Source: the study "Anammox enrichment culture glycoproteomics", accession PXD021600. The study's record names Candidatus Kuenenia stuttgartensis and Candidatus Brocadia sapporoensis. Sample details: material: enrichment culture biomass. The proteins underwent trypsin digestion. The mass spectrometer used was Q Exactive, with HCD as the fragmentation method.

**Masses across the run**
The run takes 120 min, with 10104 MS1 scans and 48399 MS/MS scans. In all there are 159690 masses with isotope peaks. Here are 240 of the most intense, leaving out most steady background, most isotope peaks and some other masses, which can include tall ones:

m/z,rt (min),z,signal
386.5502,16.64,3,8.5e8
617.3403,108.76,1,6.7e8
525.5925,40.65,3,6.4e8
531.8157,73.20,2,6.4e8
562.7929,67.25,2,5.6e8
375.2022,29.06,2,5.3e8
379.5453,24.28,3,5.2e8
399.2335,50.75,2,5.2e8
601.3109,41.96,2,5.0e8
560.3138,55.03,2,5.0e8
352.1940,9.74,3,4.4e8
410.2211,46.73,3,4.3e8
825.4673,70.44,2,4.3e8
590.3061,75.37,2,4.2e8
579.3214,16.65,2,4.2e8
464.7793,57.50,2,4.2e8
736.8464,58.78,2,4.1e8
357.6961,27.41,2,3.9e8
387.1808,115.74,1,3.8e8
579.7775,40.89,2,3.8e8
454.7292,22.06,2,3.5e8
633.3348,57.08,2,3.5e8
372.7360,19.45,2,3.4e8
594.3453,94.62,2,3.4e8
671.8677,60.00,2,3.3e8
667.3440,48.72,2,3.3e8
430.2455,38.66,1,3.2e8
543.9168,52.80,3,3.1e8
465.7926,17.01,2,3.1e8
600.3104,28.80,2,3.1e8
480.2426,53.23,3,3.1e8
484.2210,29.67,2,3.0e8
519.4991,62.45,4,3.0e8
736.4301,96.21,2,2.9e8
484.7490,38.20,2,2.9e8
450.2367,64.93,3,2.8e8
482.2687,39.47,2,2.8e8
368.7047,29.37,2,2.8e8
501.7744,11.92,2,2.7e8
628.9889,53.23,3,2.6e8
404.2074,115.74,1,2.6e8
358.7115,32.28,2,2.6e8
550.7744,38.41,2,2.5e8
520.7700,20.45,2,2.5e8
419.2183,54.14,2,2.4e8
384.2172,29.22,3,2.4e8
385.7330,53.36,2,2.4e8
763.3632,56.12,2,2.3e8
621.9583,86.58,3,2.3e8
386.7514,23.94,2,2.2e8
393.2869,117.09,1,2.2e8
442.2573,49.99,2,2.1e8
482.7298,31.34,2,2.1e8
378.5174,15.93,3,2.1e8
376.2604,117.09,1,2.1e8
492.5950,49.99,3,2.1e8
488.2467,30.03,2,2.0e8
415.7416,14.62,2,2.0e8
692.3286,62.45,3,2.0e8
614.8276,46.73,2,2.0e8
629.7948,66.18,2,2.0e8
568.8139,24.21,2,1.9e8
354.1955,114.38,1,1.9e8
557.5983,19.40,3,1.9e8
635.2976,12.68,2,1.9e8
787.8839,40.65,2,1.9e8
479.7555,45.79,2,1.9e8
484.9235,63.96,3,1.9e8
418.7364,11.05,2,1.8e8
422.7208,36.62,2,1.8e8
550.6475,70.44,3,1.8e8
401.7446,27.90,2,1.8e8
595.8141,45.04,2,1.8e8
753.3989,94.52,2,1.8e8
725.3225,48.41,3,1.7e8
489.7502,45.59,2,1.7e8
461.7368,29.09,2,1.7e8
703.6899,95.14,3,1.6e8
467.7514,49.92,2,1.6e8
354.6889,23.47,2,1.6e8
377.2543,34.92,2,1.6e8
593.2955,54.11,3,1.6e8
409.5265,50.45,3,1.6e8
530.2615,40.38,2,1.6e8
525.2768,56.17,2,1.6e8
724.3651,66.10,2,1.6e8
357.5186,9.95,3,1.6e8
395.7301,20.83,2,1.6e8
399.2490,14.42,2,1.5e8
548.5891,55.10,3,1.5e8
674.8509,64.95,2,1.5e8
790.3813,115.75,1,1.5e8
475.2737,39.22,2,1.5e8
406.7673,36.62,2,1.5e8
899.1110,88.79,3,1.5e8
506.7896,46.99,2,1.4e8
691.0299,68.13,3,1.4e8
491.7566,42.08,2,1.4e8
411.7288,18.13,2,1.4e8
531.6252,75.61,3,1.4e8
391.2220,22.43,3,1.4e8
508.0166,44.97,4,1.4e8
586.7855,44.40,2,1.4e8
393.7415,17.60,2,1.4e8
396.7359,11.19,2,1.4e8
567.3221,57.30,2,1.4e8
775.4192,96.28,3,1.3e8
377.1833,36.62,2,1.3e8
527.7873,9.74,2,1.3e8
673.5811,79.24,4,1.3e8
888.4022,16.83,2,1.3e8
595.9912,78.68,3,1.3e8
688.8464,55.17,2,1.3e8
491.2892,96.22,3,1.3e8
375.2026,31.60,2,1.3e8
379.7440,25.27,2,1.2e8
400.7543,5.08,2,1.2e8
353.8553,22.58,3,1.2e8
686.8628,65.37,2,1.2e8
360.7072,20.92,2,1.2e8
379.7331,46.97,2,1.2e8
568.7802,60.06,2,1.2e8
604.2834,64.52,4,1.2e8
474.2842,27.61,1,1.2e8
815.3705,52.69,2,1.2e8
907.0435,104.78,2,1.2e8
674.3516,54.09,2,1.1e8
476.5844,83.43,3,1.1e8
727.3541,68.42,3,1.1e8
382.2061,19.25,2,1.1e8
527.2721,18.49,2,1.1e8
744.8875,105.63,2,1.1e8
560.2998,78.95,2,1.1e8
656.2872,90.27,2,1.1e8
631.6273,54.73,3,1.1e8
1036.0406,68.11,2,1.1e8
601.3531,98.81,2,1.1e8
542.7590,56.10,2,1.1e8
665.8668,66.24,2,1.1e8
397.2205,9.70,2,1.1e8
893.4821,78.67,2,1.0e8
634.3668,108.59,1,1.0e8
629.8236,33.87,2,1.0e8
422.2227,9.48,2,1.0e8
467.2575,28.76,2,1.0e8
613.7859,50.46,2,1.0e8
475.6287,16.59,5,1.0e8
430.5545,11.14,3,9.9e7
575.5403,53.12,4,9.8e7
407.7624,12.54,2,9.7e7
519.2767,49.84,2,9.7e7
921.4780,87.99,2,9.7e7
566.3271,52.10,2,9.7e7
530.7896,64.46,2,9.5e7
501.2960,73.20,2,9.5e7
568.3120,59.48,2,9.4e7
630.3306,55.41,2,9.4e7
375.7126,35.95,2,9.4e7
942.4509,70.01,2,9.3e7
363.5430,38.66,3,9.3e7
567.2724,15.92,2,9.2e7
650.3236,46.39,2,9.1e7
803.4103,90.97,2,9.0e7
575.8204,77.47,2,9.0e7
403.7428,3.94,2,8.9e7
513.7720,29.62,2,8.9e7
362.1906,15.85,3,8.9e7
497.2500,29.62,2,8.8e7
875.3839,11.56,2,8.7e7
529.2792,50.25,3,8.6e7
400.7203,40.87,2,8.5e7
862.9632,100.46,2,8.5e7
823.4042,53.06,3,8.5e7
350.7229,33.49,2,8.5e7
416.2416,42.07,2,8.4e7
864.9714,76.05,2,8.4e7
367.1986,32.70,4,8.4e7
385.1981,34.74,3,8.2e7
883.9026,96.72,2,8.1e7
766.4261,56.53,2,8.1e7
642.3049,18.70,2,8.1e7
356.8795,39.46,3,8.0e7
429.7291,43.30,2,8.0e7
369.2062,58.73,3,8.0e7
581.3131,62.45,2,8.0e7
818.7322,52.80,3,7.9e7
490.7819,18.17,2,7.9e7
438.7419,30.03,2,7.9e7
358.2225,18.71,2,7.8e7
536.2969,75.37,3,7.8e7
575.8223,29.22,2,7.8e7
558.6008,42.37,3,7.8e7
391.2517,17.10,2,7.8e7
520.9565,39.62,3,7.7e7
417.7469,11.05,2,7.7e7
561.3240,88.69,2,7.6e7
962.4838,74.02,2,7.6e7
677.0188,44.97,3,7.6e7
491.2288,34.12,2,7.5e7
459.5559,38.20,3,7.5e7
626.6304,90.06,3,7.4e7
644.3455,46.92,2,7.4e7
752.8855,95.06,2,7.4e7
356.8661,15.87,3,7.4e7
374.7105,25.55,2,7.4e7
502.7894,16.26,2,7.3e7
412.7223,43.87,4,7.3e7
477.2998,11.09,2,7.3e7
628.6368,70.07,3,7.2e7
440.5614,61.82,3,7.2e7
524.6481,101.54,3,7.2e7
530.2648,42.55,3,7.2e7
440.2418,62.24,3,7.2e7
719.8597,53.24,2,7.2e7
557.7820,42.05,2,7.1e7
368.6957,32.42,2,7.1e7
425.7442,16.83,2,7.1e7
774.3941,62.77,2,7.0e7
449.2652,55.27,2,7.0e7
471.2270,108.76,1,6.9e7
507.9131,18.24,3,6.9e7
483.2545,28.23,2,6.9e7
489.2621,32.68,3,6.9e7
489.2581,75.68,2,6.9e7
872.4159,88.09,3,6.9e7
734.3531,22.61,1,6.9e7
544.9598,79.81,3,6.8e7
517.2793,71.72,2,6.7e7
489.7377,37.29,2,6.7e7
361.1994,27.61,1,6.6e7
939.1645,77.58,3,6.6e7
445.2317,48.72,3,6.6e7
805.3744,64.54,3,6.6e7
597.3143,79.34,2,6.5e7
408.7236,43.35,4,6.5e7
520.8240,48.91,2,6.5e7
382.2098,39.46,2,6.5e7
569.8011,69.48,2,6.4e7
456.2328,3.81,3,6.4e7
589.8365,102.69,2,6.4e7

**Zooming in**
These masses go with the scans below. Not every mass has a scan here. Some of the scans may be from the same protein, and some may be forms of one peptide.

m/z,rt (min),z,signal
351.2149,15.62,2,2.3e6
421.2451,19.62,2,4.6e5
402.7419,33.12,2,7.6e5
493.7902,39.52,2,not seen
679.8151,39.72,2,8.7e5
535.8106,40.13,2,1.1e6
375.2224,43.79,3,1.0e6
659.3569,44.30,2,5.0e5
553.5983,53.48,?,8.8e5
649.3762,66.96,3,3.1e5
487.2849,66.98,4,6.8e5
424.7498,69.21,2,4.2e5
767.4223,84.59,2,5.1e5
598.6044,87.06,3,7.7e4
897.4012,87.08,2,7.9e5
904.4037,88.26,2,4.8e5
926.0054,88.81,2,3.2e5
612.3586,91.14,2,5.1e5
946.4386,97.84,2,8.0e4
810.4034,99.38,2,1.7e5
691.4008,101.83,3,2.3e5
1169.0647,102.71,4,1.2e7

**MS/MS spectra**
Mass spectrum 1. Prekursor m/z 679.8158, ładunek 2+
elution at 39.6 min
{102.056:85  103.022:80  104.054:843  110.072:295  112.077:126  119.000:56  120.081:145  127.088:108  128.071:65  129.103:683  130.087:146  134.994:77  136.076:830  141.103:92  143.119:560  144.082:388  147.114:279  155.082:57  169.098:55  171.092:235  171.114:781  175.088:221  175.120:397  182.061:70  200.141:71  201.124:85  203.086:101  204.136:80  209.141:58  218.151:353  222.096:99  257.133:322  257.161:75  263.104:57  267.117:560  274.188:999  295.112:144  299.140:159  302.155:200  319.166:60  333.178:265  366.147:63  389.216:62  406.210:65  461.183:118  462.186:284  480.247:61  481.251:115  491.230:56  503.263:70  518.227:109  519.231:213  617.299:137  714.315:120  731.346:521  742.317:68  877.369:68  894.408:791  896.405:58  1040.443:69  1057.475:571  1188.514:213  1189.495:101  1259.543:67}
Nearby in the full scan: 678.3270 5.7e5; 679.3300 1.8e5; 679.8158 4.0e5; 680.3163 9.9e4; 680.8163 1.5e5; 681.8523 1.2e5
Top candidate: VAMYYNNNDVR, firm
Source protein: Putative sorbitol dehydrogenase (gutB, Q1Q2R9, Kuenenia stuttgartiensis)
Annotated peaks:
mz,ion
274.188,y2
104.054,immonium M
136.076,immonium Y
894.408,y7
171.114,b2
1057.475,y8
143.119,a2
267.117,internal MY-CO
731.346,y6
175.120,y1
1188.514,y9
302.155,b3
295.112,internal MY
617.299,y5
714.315,y6-NH3
203.086,internal AM
257.161,y2-NH3
503.263,y4
1040.443,y8-NH3
1259.543,y10
366.147,internal AMY
389.216,y3

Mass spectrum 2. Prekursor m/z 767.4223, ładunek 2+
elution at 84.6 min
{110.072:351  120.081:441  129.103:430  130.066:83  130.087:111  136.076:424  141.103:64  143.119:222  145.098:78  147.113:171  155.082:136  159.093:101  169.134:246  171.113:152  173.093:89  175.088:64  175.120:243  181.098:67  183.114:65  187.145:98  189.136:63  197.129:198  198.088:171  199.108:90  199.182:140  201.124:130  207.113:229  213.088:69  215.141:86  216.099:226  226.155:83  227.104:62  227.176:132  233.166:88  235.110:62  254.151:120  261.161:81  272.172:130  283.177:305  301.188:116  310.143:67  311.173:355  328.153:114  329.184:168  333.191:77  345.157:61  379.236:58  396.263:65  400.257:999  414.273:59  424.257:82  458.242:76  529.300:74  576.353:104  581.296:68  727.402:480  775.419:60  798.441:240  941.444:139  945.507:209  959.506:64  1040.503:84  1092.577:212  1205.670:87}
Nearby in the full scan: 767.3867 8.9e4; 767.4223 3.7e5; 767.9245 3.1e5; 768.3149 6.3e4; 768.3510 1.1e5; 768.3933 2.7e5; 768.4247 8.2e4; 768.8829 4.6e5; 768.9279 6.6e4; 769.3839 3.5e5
Top candidate: GGTILFFAPTEPGVK, firm
Source protein: Putative sorbitol dehydrogenase (gutB, Q1Q2R9, Kuenenia stuttgartiensis)
Annotated peaks:
mz,ion
400.257,y4
727.402,y7
120.081,immonium F
129.103,y1-H2O
311.173,b4-H2O
798.441,y8
216.099,b3
1092.577,y10
945.507,y9
147.113,y1
198.088,b3-H2O
329.184,b4
254.151,internal PGV
301.188,a4
328.153,internal PTE
130.087,y1-NH3
1205.670,y11
424.257,b5-H2O
529.300,y5
581.296,internal PTEPGV
310.143,internal PTE-H2O

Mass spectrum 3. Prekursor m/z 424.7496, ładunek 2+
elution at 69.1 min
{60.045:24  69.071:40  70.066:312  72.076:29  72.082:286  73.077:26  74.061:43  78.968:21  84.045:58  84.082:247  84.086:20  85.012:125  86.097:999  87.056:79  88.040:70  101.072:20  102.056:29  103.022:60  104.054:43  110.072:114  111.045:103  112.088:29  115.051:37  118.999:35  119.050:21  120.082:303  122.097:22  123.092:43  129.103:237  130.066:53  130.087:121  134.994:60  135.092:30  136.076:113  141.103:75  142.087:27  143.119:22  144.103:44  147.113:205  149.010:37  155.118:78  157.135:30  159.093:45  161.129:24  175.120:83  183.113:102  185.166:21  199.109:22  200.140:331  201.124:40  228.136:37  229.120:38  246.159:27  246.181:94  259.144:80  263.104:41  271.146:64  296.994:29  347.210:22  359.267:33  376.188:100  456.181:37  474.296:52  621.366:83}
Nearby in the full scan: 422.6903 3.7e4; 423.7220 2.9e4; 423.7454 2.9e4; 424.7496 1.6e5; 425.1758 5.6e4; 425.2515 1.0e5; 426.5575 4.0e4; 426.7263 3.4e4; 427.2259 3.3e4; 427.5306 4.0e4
Top candidate: NIFDIVK, firm
Source protein: Uncharacterized protein (KsCSTR_17910, Q1Q297, Kuenenia stuttgartiensis)
Annotated peaks:
mz,ion
86.097,immonium L/I
200.140,a2
120.082,immonium F
72.082,immonium V
84.082,immonium K-NH3
129.103,y1-H2O
147.113,y1
130.087,y1-NH3
376.188,internal IFD
246.181,y2
621.366,y5
87.056,a1
88.040,immonium D
474.296,y4
263.104,internal FD
201.124,internal DI-CO
229.120,internal DI
228.136,b2
359.267,y3
347.210,a3

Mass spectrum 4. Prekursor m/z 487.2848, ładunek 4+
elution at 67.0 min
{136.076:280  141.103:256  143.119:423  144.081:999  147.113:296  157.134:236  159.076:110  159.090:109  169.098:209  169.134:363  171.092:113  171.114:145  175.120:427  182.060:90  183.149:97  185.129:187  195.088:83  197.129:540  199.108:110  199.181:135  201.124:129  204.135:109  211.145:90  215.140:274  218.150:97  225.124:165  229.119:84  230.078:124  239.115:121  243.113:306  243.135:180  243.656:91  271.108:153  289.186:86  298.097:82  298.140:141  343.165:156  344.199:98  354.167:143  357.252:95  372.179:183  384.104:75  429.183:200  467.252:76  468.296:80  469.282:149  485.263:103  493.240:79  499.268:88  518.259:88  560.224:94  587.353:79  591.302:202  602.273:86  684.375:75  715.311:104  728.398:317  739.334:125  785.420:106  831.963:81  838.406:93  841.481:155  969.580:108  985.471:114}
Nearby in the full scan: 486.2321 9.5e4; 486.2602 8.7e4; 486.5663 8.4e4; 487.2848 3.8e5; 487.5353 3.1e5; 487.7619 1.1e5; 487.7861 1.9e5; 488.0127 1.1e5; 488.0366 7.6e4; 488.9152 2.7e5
Top candidate: IAVNDLITHKLPLNDAAK, firm
Source protein: Putative sorbitol dehydrogenase (gutB, Q1Q2R9, Kuenenia stuttgartiensis)
Annotated peaks:
mz,ion
728.398,y7
147.113,y1
157.134,a2
185.129,b2
841.481,y8
201.124,y2-NH3
969.580,y9
218.150,y2
518.259,y5
289.186,y3
831.963,y15^2+

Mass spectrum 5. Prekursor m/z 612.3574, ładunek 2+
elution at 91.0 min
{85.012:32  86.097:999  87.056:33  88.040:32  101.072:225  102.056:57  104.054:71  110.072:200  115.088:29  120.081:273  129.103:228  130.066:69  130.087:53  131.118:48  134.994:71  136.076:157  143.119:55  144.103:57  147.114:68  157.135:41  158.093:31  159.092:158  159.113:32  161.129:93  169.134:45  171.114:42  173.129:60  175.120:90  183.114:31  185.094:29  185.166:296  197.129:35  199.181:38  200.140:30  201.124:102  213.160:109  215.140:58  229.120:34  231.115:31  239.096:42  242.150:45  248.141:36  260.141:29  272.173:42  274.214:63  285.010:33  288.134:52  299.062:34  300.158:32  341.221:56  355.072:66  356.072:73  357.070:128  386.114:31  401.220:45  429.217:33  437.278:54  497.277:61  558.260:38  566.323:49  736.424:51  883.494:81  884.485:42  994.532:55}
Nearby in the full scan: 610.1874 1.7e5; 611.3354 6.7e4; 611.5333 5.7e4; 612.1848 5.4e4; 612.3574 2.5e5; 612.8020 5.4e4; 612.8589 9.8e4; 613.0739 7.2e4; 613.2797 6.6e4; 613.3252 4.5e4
Top candidate: unknown

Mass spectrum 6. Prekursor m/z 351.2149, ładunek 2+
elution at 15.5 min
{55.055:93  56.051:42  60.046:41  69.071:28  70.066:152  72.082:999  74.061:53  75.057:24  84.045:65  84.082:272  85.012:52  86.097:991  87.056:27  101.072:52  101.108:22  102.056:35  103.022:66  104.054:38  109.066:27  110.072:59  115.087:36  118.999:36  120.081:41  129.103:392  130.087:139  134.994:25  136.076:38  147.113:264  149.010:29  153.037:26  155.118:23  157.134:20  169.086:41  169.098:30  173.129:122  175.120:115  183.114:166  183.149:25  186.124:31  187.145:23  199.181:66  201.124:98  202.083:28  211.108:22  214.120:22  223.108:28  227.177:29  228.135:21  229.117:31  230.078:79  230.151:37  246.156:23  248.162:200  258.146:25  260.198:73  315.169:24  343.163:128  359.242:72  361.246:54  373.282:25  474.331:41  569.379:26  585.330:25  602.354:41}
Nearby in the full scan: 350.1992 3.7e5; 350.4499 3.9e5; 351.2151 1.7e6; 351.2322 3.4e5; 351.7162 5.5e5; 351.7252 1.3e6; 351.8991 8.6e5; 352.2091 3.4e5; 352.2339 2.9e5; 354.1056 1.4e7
Top candidate: no reliable match

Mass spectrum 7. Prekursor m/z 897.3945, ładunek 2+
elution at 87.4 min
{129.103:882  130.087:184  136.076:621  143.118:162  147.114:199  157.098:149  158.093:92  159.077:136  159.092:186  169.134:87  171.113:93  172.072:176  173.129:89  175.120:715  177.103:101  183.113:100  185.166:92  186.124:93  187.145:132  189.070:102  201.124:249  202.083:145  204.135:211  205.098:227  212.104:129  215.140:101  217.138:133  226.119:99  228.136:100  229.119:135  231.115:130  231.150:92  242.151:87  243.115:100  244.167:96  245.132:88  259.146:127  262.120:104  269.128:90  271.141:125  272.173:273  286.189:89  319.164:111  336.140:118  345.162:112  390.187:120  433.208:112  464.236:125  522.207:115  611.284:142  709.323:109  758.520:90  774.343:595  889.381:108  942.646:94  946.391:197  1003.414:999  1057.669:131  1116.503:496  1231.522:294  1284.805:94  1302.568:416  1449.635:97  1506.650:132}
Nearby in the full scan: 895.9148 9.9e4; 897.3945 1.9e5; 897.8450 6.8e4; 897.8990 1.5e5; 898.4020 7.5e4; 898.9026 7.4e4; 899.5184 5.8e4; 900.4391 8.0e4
Top candidate: GVMGFADIGGDYGSYER, firm
Source protein: Uncharacterized protein (KsCSTR_33190, Q1Q4H9, Kuenenia stuttgartiensis)
Annotated peaks:
mz,ion
1003.414,y9
129.103,a2
175.120,y1
136.076,immonium Y
774.343,y6
1116.503,y10
1302.568,y12
1231.522,y11
201.124,internal DI-CO
205.098,internal GF
946.391,y8
143.118,internal IG-CO
157.098,b2
611.284,y5
229.119,internal DI
1506.650,y14
336.140,internal MGF
345.162,b4
889.381,y7
189.070,internal MG
177.103,internal GF-CO
228.136,internal IGG
1449.635,y13
171.113,internal IG
158.093,y1-NH3

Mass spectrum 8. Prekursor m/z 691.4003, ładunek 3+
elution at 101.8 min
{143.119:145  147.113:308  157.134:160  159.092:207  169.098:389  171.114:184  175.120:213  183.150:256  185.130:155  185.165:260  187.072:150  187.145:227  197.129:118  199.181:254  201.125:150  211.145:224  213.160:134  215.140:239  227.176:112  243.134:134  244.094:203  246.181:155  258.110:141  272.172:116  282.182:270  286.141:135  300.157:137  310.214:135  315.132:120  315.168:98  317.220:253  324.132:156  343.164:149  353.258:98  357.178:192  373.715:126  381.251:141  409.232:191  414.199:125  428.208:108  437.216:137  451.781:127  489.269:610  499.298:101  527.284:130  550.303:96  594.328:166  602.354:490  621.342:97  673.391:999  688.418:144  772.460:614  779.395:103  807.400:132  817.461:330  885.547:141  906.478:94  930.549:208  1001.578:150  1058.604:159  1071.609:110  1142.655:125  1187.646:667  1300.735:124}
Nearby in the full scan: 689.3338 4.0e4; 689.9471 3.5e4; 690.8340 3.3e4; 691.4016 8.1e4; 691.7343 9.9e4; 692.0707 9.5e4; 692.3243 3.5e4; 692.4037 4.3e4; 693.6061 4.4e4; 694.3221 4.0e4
Top candidate: APLVLGHEIAGEIVAIGDAVK, good
Source protein: Putative sorbitol dehydrogenase (gutB, Q1Q2R9, Kuenenia stuttgartiensis)
Annotated peaks:
mz,ion
673.391,y7
1187.646,b12
772.460,y8
489.269,y5
602.354,y6
169.098,b2
817.461,b8
147.113,y1
282.182,b3
185.165,internal LV-CO
183.150,internal PL-CO
317.220,y3
215.140,internal EI-CO
211.145,internal PL
930.549,b9
244.094,internal GDA
357.178,internal AIGD
409.232,b8^2+
171.114,internal LG
594.328,b12^2+
157.134,internal IA-CO
1058.604,b11
324.132,internal GHE
246.181,y2
185.130,internal IA
187.072,internal GE
1001.578,b10
343.164,internal GDAV
143.119,internal LG-CO
688.418,b7
885.547,y9
258.110,internal AGE
381.251,b4
300.157,internal GEI
437.216,internal LGHE
286.141,internal IGD
310.214,internal PLV
243.134,internal EI
213.160,internal LV
1142.655,y12
1300.735,b13
1071.609,y11
353.258,a4

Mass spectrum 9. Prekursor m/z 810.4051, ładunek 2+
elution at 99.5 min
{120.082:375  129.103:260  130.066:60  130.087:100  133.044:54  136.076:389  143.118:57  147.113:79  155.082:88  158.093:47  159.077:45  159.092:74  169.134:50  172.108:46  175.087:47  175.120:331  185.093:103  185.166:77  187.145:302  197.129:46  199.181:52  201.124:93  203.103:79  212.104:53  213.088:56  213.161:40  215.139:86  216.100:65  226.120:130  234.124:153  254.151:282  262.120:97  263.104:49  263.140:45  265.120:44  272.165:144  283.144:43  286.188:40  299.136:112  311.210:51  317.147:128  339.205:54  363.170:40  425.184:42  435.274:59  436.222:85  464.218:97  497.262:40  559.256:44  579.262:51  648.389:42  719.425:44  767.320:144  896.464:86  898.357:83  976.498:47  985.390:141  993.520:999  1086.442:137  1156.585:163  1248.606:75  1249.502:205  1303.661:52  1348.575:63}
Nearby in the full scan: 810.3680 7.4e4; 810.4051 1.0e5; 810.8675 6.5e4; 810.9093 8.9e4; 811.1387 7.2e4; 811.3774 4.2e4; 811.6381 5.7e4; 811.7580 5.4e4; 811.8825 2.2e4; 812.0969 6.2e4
Top candidate: TTNFYPGGFAEFLR, good
Source protein: Putative sorbitol dehydrogenase (gutB, Q1Q2R9, Kuenenia stuttgartiensis)
Annotated peaks:
mz,ion
993.520,y9
136.076,immonium Y
120.082,immonium F
175.120,y1
1156.585,y10
234.124,internal NF-CO
317.147,b3
299.136,b3-H2O
185.093,b2-H2O
464.218,b4
262.120,internal NF
155.082,internal PG
896.464,y8
436.222,a4
203.103,b2
216.100,internal TN
435.274,y3
212.104,internal PGG
1303.661,y11
158.093,y1-NH3
976.498,y9-NH3
559.256,internal PGGFAE
425.184,internal NFY
363.170,internal TNF
497.262,y9^2+

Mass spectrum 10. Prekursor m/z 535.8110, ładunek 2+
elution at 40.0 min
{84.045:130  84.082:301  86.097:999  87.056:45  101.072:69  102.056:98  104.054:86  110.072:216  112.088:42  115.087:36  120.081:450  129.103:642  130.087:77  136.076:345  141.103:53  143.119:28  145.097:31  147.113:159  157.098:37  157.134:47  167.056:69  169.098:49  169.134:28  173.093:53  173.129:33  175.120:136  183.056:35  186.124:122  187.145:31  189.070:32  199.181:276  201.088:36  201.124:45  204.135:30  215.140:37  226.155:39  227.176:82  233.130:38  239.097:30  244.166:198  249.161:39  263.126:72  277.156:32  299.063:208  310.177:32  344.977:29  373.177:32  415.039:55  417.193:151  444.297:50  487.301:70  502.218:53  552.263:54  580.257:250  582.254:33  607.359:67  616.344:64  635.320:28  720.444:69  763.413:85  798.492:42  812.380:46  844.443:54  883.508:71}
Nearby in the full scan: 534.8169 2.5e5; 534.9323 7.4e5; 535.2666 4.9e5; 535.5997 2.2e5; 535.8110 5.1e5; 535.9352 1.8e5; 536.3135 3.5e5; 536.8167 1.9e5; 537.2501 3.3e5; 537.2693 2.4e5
Top candidate: ILTAEAEVPK, good
Source protein: Uncharacterized protein (KsCSTR_17910, Q1Q297, Kuenenia stuttgartiensis)
Annotated peaks:
mz,ion
86.097,immonium L/I
129.103,y1-H2O
84.082,immonium K-NH3
199.181,a2
244.166,y2
147.113,y1
84.045,immonium E-H2O
102.056,immonium E
227.176,b2
130.087,y1-NH3
844.443,y8
226.155,y2-H2O
Probably mixed in: RMEYPYFESRPK (3+, m/z 534.93): b3 417.193, y4 487.301, b4 580.257, y5 616.344, y6 763.413

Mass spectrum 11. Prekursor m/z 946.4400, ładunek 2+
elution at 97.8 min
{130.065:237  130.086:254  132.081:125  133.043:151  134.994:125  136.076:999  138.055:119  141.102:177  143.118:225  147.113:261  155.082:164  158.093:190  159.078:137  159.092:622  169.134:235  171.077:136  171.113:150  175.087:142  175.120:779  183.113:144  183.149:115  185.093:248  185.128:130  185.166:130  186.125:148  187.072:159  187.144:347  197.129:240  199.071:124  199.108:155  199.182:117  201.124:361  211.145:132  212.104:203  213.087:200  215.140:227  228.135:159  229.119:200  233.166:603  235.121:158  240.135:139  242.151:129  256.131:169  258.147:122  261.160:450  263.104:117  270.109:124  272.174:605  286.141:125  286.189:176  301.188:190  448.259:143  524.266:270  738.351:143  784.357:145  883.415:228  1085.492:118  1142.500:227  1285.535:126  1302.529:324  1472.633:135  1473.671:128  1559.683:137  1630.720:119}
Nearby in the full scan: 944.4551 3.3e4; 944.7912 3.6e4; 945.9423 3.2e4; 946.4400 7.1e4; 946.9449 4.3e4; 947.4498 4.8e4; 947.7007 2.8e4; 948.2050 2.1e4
Top candidate: IFASGIC[Carbamidomethyl]GSDVMEWYR selected as M+1, firm
Source protein: Putative sorbitol dehydrogenase (gutB, Q1Q2R9, Kuenenia stuttgartiensis)
Annotated peaks:
mz,ion
136.076,immonium Y
175.120,y1
159.092,immonium W
233.166,a2
261.160,b2
1302.529,y10
524.266,y3
883.415,y6
1142.500,y9
158.093,y1-NH3
133.043,immonium C(cam)
784.357,y5
240.135,internal SGI-H2O
1559.683,y13
1472.633,y12
258.147,internal SGI
1630.720,y14
1085.492,y8

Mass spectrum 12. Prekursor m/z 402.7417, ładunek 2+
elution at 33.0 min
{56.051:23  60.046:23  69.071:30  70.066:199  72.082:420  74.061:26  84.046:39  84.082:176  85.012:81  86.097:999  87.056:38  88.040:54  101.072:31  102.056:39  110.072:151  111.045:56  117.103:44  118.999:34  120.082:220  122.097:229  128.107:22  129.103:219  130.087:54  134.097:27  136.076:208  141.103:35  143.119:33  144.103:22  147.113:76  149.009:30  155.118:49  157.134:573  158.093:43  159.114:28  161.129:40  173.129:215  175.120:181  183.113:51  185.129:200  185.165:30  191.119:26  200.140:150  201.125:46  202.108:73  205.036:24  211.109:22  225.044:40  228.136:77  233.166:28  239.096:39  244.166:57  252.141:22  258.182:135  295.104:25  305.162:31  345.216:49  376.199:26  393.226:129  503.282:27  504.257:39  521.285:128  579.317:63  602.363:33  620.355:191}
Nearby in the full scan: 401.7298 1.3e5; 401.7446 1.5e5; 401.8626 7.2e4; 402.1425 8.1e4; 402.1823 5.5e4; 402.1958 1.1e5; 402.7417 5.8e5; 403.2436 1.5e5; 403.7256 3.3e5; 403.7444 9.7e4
Top candidate: AIVQAFR, tentative
Source protein: Uncharacterized protein (KsCSTR_17910, Q1Q297, Kuenenia stuttgartiensis), if the peptide is right
Annotated peaks:
mz,ion
86.097,immonium L/I
157.134,a2
72.082,immonium V
120.082,immonium F
185.129,b2
620.355,y5
175.120,y1
200.140,internal VQ-CO
393.226,y3
521.285,y4
228.136,internal VQ
158.093,y1-NH3
504.257,y4-NH3
84.046,immonium Q-NH3
305.162,y2-NH3
101.072,immonium Q
376.199,y3-NH3

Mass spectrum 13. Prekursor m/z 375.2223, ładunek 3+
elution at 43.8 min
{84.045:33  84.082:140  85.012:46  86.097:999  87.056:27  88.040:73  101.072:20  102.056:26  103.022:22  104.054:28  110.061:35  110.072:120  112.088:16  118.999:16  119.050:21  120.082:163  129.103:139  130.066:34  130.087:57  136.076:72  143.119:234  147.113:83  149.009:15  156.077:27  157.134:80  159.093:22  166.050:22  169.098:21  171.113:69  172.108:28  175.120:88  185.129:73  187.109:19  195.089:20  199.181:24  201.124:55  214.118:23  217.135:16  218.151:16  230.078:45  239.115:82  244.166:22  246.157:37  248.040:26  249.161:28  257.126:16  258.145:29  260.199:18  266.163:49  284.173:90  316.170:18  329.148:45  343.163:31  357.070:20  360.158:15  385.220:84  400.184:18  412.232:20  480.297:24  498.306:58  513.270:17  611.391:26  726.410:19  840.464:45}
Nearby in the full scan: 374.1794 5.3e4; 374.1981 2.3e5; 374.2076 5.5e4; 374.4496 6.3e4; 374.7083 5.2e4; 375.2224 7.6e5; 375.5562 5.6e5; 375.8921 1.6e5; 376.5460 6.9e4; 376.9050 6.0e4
Top candidate: IAVNDLITHK, firm
Source protein: Putative sorbitol dehydrogenase (gutB, Q1Q2R9, Kuenenia stuttgartiensis)
Annotated peaks:
mz,ion
86.097,immonium L/I
143.119,internal AV-CO
84.082,immonium K-NH3
129.103,y1-H2O
110.072,immonium H
284.173,y2
385.220,y3
147.113,y1
239.115,internal TH
157.134,a2
88.040,immonium D
185.129,b2
171.113,internal AV
498.306,y4
130.087,y1-NH3
266.163,y2-H2O
230.078,internal ND
329.148,internal VND
840.464,y7
343.163,internal NDL
87.056,immonium N
611.391,y5
480.297,y4-H2O
214.118,internal VN
726.410,y6
400.184,internal AVND
513.270,b5

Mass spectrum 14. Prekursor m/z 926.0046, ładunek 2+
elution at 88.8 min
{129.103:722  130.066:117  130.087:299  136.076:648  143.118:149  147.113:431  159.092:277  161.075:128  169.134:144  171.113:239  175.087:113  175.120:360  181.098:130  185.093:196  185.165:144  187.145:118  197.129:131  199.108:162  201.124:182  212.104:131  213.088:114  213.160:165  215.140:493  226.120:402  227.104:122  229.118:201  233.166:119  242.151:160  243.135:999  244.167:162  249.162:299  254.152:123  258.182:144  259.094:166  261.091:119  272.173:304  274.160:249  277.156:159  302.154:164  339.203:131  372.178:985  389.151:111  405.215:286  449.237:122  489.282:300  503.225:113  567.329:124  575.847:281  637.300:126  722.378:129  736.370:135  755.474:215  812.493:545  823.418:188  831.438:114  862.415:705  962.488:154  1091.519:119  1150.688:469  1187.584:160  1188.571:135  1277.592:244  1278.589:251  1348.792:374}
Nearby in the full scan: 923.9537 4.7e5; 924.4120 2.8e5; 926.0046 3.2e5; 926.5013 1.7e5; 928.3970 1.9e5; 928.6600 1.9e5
Top candidate: IEEMPTPQIGPGELLVK, good
Source protein: Putative sorbitol dehydrogenase (gutB, Q1Q2R9, Kuenenia stuttgartiensis)
Annotated peaks:
mz,ion
243.135,b2
372.178,b3
129.103,y1-H2O
812.493,y8
215.140,a2
1150.688,y11
147.113,y1
1348.792,y13
130.087,y1-NH3
575.847,y11^2+
755.474,y7
212.104,internal GPG
339.203,internal PQI
567.329,y11-NH3^2+
503.225,b4

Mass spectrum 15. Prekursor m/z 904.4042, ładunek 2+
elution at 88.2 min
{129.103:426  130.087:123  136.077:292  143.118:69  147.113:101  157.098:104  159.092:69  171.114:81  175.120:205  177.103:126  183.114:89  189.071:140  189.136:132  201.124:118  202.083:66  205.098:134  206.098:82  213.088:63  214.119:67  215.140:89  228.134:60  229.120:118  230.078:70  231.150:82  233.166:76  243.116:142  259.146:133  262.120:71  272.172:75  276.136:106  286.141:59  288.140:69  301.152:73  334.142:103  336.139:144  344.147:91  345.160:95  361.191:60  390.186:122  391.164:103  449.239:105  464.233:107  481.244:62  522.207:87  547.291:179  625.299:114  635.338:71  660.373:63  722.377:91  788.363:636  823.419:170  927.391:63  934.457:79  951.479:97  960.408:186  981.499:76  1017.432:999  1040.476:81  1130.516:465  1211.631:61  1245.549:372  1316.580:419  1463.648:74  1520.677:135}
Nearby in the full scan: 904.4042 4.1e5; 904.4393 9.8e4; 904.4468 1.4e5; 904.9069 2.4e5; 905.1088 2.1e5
Against scan 7, the neutral mass is about 14.02 Da heavier. Shared peaks include scan 7's b2, b4 and y1. Shifted by that mass: scan 7's y5 to 625.299, y6 to 788.363, y8 to 960.408, y9 to 1017.432, y10 to 1130.516.
Top candidate: GVMGFADIGGDYGSYE[Methyl]R, fair; or GVMGFADIGGDYGSYER[Methyl], speculative
Source protein: Uncharacterized protein (KsCSTR_33190, Q1Q4H9, Kuenenia stuttgartiensis)
Annotated peaks for the first candidate:
mz,ion
1017.432,y9
788.363,y6
1130.516,y10
129.103,a2
1316.580,y12
1245.549,y11
136.077,immonium Y
175.120,y1
960.408,y8
336.139,internal MGF
189.071,internal MG
1520.677,y14
205.098,internal GF
177.103,internal GF-CO
201.124,internal DI-CO
229.120,internal DI
625.299,y5
276.136,internal GFA
157.098,b2
391.164,internal GFAD
334.142,internal FAD
345.160,b4
171.114,internal IG
1463.648,y13
301.152,y2-NH3
230.078,internal GGD
288.140,b3
143.118,internal IG-CO
481.244,y3
228.134,internal IGG
286.141,internal DIG

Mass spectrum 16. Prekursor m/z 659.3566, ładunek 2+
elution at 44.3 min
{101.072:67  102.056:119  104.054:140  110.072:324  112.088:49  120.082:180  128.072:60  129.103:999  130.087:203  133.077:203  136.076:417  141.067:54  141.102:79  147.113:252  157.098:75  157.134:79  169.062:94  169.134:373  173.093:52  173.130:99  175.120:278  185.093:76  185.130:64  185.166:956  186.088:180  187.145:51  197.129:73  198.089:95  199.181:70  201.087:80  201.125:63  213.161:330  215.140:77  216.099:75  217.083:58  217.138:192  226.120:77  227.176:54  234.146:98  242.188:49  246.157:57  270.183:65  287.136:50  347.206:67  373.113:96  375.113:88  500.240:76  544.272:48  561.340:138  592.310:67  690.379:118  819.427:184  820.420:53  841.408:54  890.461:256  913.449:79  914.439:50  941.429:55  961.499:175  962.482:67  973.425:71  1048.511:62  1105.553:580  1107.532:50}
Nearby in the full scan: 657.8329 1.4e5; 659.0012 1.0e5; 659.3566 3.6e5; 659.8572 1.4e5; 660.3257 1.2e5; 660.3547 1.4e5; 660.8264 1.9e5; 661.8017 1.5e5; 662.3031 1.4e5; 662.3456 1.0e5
Top candidate: LVGSAAEETITAR, firm
Source protein: Uncharacterized protein (KsCSTR_17910, Q1Q297, Kuenenia stuttgartiensis)
Annotated peaks:
mz,ion
185.166,a2
1105.553,y11
213.161,b2
175.120,y1
890.461,y8
819.427,y7
961.499,y9
561.340,y5
102.056,immonium E
690.379,y6
198.089,internal GSA-H2O
216.099,internal GSA
347.206,y3
270.183,b3
246.157,y2
287.136,internal GSAA
112.088,immonium R-NH3
242.188,a3
544.272,y11-H2O^2+

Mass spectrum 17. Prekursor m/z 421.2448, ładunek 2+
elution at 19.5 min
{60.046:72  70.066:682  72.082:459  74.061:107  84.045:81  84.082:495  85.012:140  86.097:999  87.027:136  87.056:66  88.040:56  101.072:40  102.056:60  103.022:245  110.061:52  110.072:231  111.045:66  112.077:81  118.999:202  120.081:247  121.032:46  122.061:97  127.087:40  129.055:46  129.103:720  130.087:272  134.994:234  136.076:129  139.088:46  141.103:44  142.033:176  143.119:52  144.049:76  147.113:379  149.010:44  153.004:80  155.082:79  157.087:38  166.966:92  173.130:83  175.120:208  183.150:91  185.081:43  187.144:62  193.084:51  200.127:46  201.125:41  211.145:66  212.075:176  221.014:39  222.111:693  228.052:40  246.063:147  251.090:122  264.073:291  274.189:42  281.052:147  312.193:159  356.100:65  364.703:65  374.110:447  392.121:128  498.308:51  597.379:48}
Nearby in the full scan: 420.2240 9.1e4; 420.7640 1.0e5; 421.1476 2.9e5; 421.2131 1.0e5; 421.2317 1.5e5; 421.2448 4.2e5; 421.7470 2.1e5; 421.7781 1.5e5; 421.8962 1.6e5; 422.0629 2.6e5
Top candidate: LPLNDAAK, good
Source protein: Putative sorbitol dehydrogenase (gutB, Q1Q2R9, Kuenenia stuttgartiensis)
Annotated peaks:
mz,ion
86.097,immonium L/I
129.103,y1-H2O
70.066,immonium P
84.082,immonium K-NH3
147.113,y1
130.087,y1-NH3
183.150,a2
87.056,immonium N
211.145,b2
364.703,y7^2+
88.040,immonium D
201.125,y2-NH3

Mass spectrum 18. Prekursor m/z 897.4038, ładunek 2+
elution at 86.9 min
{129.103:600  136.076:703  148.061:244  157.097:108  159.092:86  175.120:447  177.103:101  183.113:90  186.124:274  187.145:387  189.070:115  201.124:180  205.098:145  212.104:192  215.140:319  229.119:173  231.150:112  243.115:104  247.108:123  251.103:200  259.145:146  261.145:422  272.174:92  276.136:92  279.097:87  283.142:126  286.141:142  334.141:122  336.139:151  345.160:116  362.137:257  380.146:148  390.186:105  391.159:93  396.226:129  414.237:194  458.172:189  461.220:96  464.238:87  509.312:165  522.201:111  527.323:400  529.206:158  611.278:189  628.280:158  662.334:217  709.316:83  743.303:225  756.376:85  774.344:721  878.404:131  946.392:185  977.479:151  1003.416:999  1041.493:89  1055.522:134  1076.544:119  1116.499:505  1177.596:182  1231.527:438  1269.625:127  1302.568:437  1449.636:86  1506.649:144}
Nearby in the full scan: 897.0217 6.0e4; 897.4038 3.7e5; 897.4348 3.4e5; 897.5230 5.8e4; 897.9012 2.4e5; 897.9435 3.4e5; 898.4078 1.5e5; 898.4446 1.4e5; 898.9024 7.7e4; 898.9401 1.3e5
The same precursor as scan 7 and at about the same time. Shared peaks include that scan's y6, y8, y9, y10, y11, y12, y13 and y14.
Top candidate: GVMGFADIGGDYGSYER, good
Source protein: Uncharacterized protein (KsCSTR_33190, Q1Q4H9, Kuenenia stuttgartiensis)
Annotated peaks:
mz,ion
1003.416,y9
774.344,y6
136.076,immonium Y
129.103,a2
1116.499,y10
175.120,y1
1231.527,y11
1302.568,y12
362.137,internal SYE-H2O
251.103,internal SY
611.278,y5
946.392,y8
201.124,internal DI-CO
229.119,internal DI
336.139,internal MGF
380.146,internal SYE
205.098,internal GF
1506.649,y14
286.141,internal DIG
334.141,internal FAD
345.160,b4
189.070,internal MG
157.097,b2
177.103,internal GF-CO
391.159,internal GFAD
276.136,internal GFA
279.097,internal DY
1449.636,y13

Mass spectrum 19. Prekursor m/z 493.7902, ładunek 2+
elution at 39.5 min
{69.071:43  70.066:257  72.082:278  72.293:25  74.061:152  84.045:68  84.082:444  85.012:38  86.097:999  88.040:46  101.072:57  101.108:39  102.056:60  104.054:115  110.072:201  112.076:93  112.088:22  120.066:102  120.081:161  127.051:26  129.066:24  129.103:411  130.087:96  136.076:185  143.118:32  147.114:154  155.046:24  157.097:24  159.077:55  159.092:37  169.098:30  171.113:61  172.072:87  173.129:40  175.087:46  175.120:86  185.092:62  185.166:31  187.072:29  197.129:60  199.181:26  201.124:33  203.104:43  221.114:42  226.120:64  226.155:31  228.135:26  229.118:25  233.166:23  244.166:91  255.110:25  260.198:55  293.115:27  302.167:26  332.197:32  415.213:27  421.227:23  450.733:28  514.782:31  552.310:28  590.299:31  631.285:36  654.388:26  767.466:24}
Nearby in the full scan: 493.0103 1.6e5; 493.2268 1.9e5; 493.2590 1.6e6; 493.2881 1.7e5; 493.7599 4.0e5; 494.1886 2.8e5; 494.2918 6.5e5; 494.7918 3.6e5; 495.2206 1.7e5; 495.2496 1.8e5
Top candidate: no peptide assigned

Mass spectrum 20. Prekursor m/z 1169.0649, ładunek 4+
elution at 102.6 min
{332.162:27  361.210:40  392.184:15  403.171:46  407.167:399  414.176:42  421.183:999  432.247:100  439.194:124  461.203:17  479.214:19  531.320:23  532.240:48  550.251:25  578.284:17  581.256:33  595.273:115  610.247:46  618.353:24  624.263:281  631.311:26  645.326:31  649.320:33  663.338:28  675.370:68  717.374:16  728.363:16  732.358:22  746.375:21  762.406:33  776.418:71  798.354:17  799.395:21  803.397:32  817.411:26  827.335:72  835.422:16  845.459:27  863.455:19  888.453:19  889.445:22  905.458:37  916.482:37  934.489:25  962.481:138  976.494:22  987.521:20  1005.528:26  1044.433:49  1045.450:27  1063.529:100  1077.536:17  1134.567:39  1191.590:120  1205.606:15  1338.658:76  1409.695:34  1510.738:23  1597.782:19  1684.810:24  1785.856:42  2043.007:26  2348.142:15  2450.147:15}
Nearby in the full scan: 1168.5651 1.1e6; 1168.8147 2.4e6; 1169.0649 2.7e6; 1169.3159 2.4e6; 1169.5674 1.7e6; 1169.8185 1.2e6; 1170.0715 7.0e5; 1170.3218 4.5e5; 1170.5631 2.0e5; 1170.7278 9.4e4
Top candidate: unidentified

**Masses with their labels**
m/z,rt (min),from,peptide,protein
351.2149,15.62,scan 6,unknown,-
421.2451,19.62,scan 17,LPLNDAAK,gutB
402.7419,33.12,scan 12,AIVQAFR (uncertain),"Uncharacterized protein (Q1Q297), if the peptide is right"
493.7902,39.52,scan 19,unknown,-
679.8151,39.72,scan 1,VAMYYNNNDVR,gutB
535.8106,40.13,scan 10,ILTAEAEVPK,Uncharacterized protein (Q1Q297)
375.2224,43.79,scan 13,IAVNDLITHK,gutB
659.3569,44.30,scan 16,LVGSAAEETITAR,Uncharacterized protein (Q1Q297)
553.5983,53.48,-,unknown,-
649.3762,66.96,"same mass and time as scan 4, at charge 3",IAVNDLITHKLPLNDAAK,gutB
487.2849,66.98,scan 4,IAVNDLITHKLPLNDAAK,gutB
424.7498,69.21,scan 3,NIFDIVK,Uncharacterized protein (Q1Q297)
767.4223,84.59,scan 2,GGTILFFAPTEPGVK,gutB
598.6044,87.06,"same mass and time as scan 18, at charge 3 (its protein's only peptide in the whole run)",GVMGFADIGGDYGSYER,Uncharacterized protein (Q1Q4H9) (rests on one peptide)
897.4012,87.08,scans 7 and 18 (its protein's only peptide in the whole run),GVMGFADIGGDYGSYER,Uncharacterized protein (Q1Q4H9) (rests on one peptide)
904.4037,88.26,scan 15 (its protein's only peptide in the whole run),GVMGFADIGGDYGSYE[Methyl]R (site uncertain),Uncharacterized protein (Q1Q4H9) (rests on one peptide)
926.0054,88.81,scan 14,IEEMPTPQIGPGELLVK,gutB
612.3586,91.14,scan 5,unknown,-
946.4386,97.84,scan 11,IFASGIC[Carbamidomethyl]GSDVMEWYR selected as M+1,gutB
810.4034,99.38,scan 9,TTNFYPGGFAEFLR,gutB
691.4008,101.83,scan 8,APLVLGHEIAGEIVAIGDAVK,gutB
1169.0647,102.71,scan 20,unknown,-

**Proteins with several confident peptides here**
- Scans 1, 2, 4, 8, 9, 11, 13, 14 and 17: 9 peptides of Putative sorbitol dehydrogenase (gutB, Q1Q2R9, Kuenenia stuttgartiensis). These scans cover residues 3-46, 50-70, 105-118, 252-266 and 304-321 of its 339 residues.
- Scans 3, 10 and 16: 3 peptides of Uncharacterized protein (KsCSTR_17910, Q1Q297, Kuenenia stuttgartiensis). These scans cover residues 127-133, 178-190 and 291-300 of its 338 residues. Scan 12 may belong here too.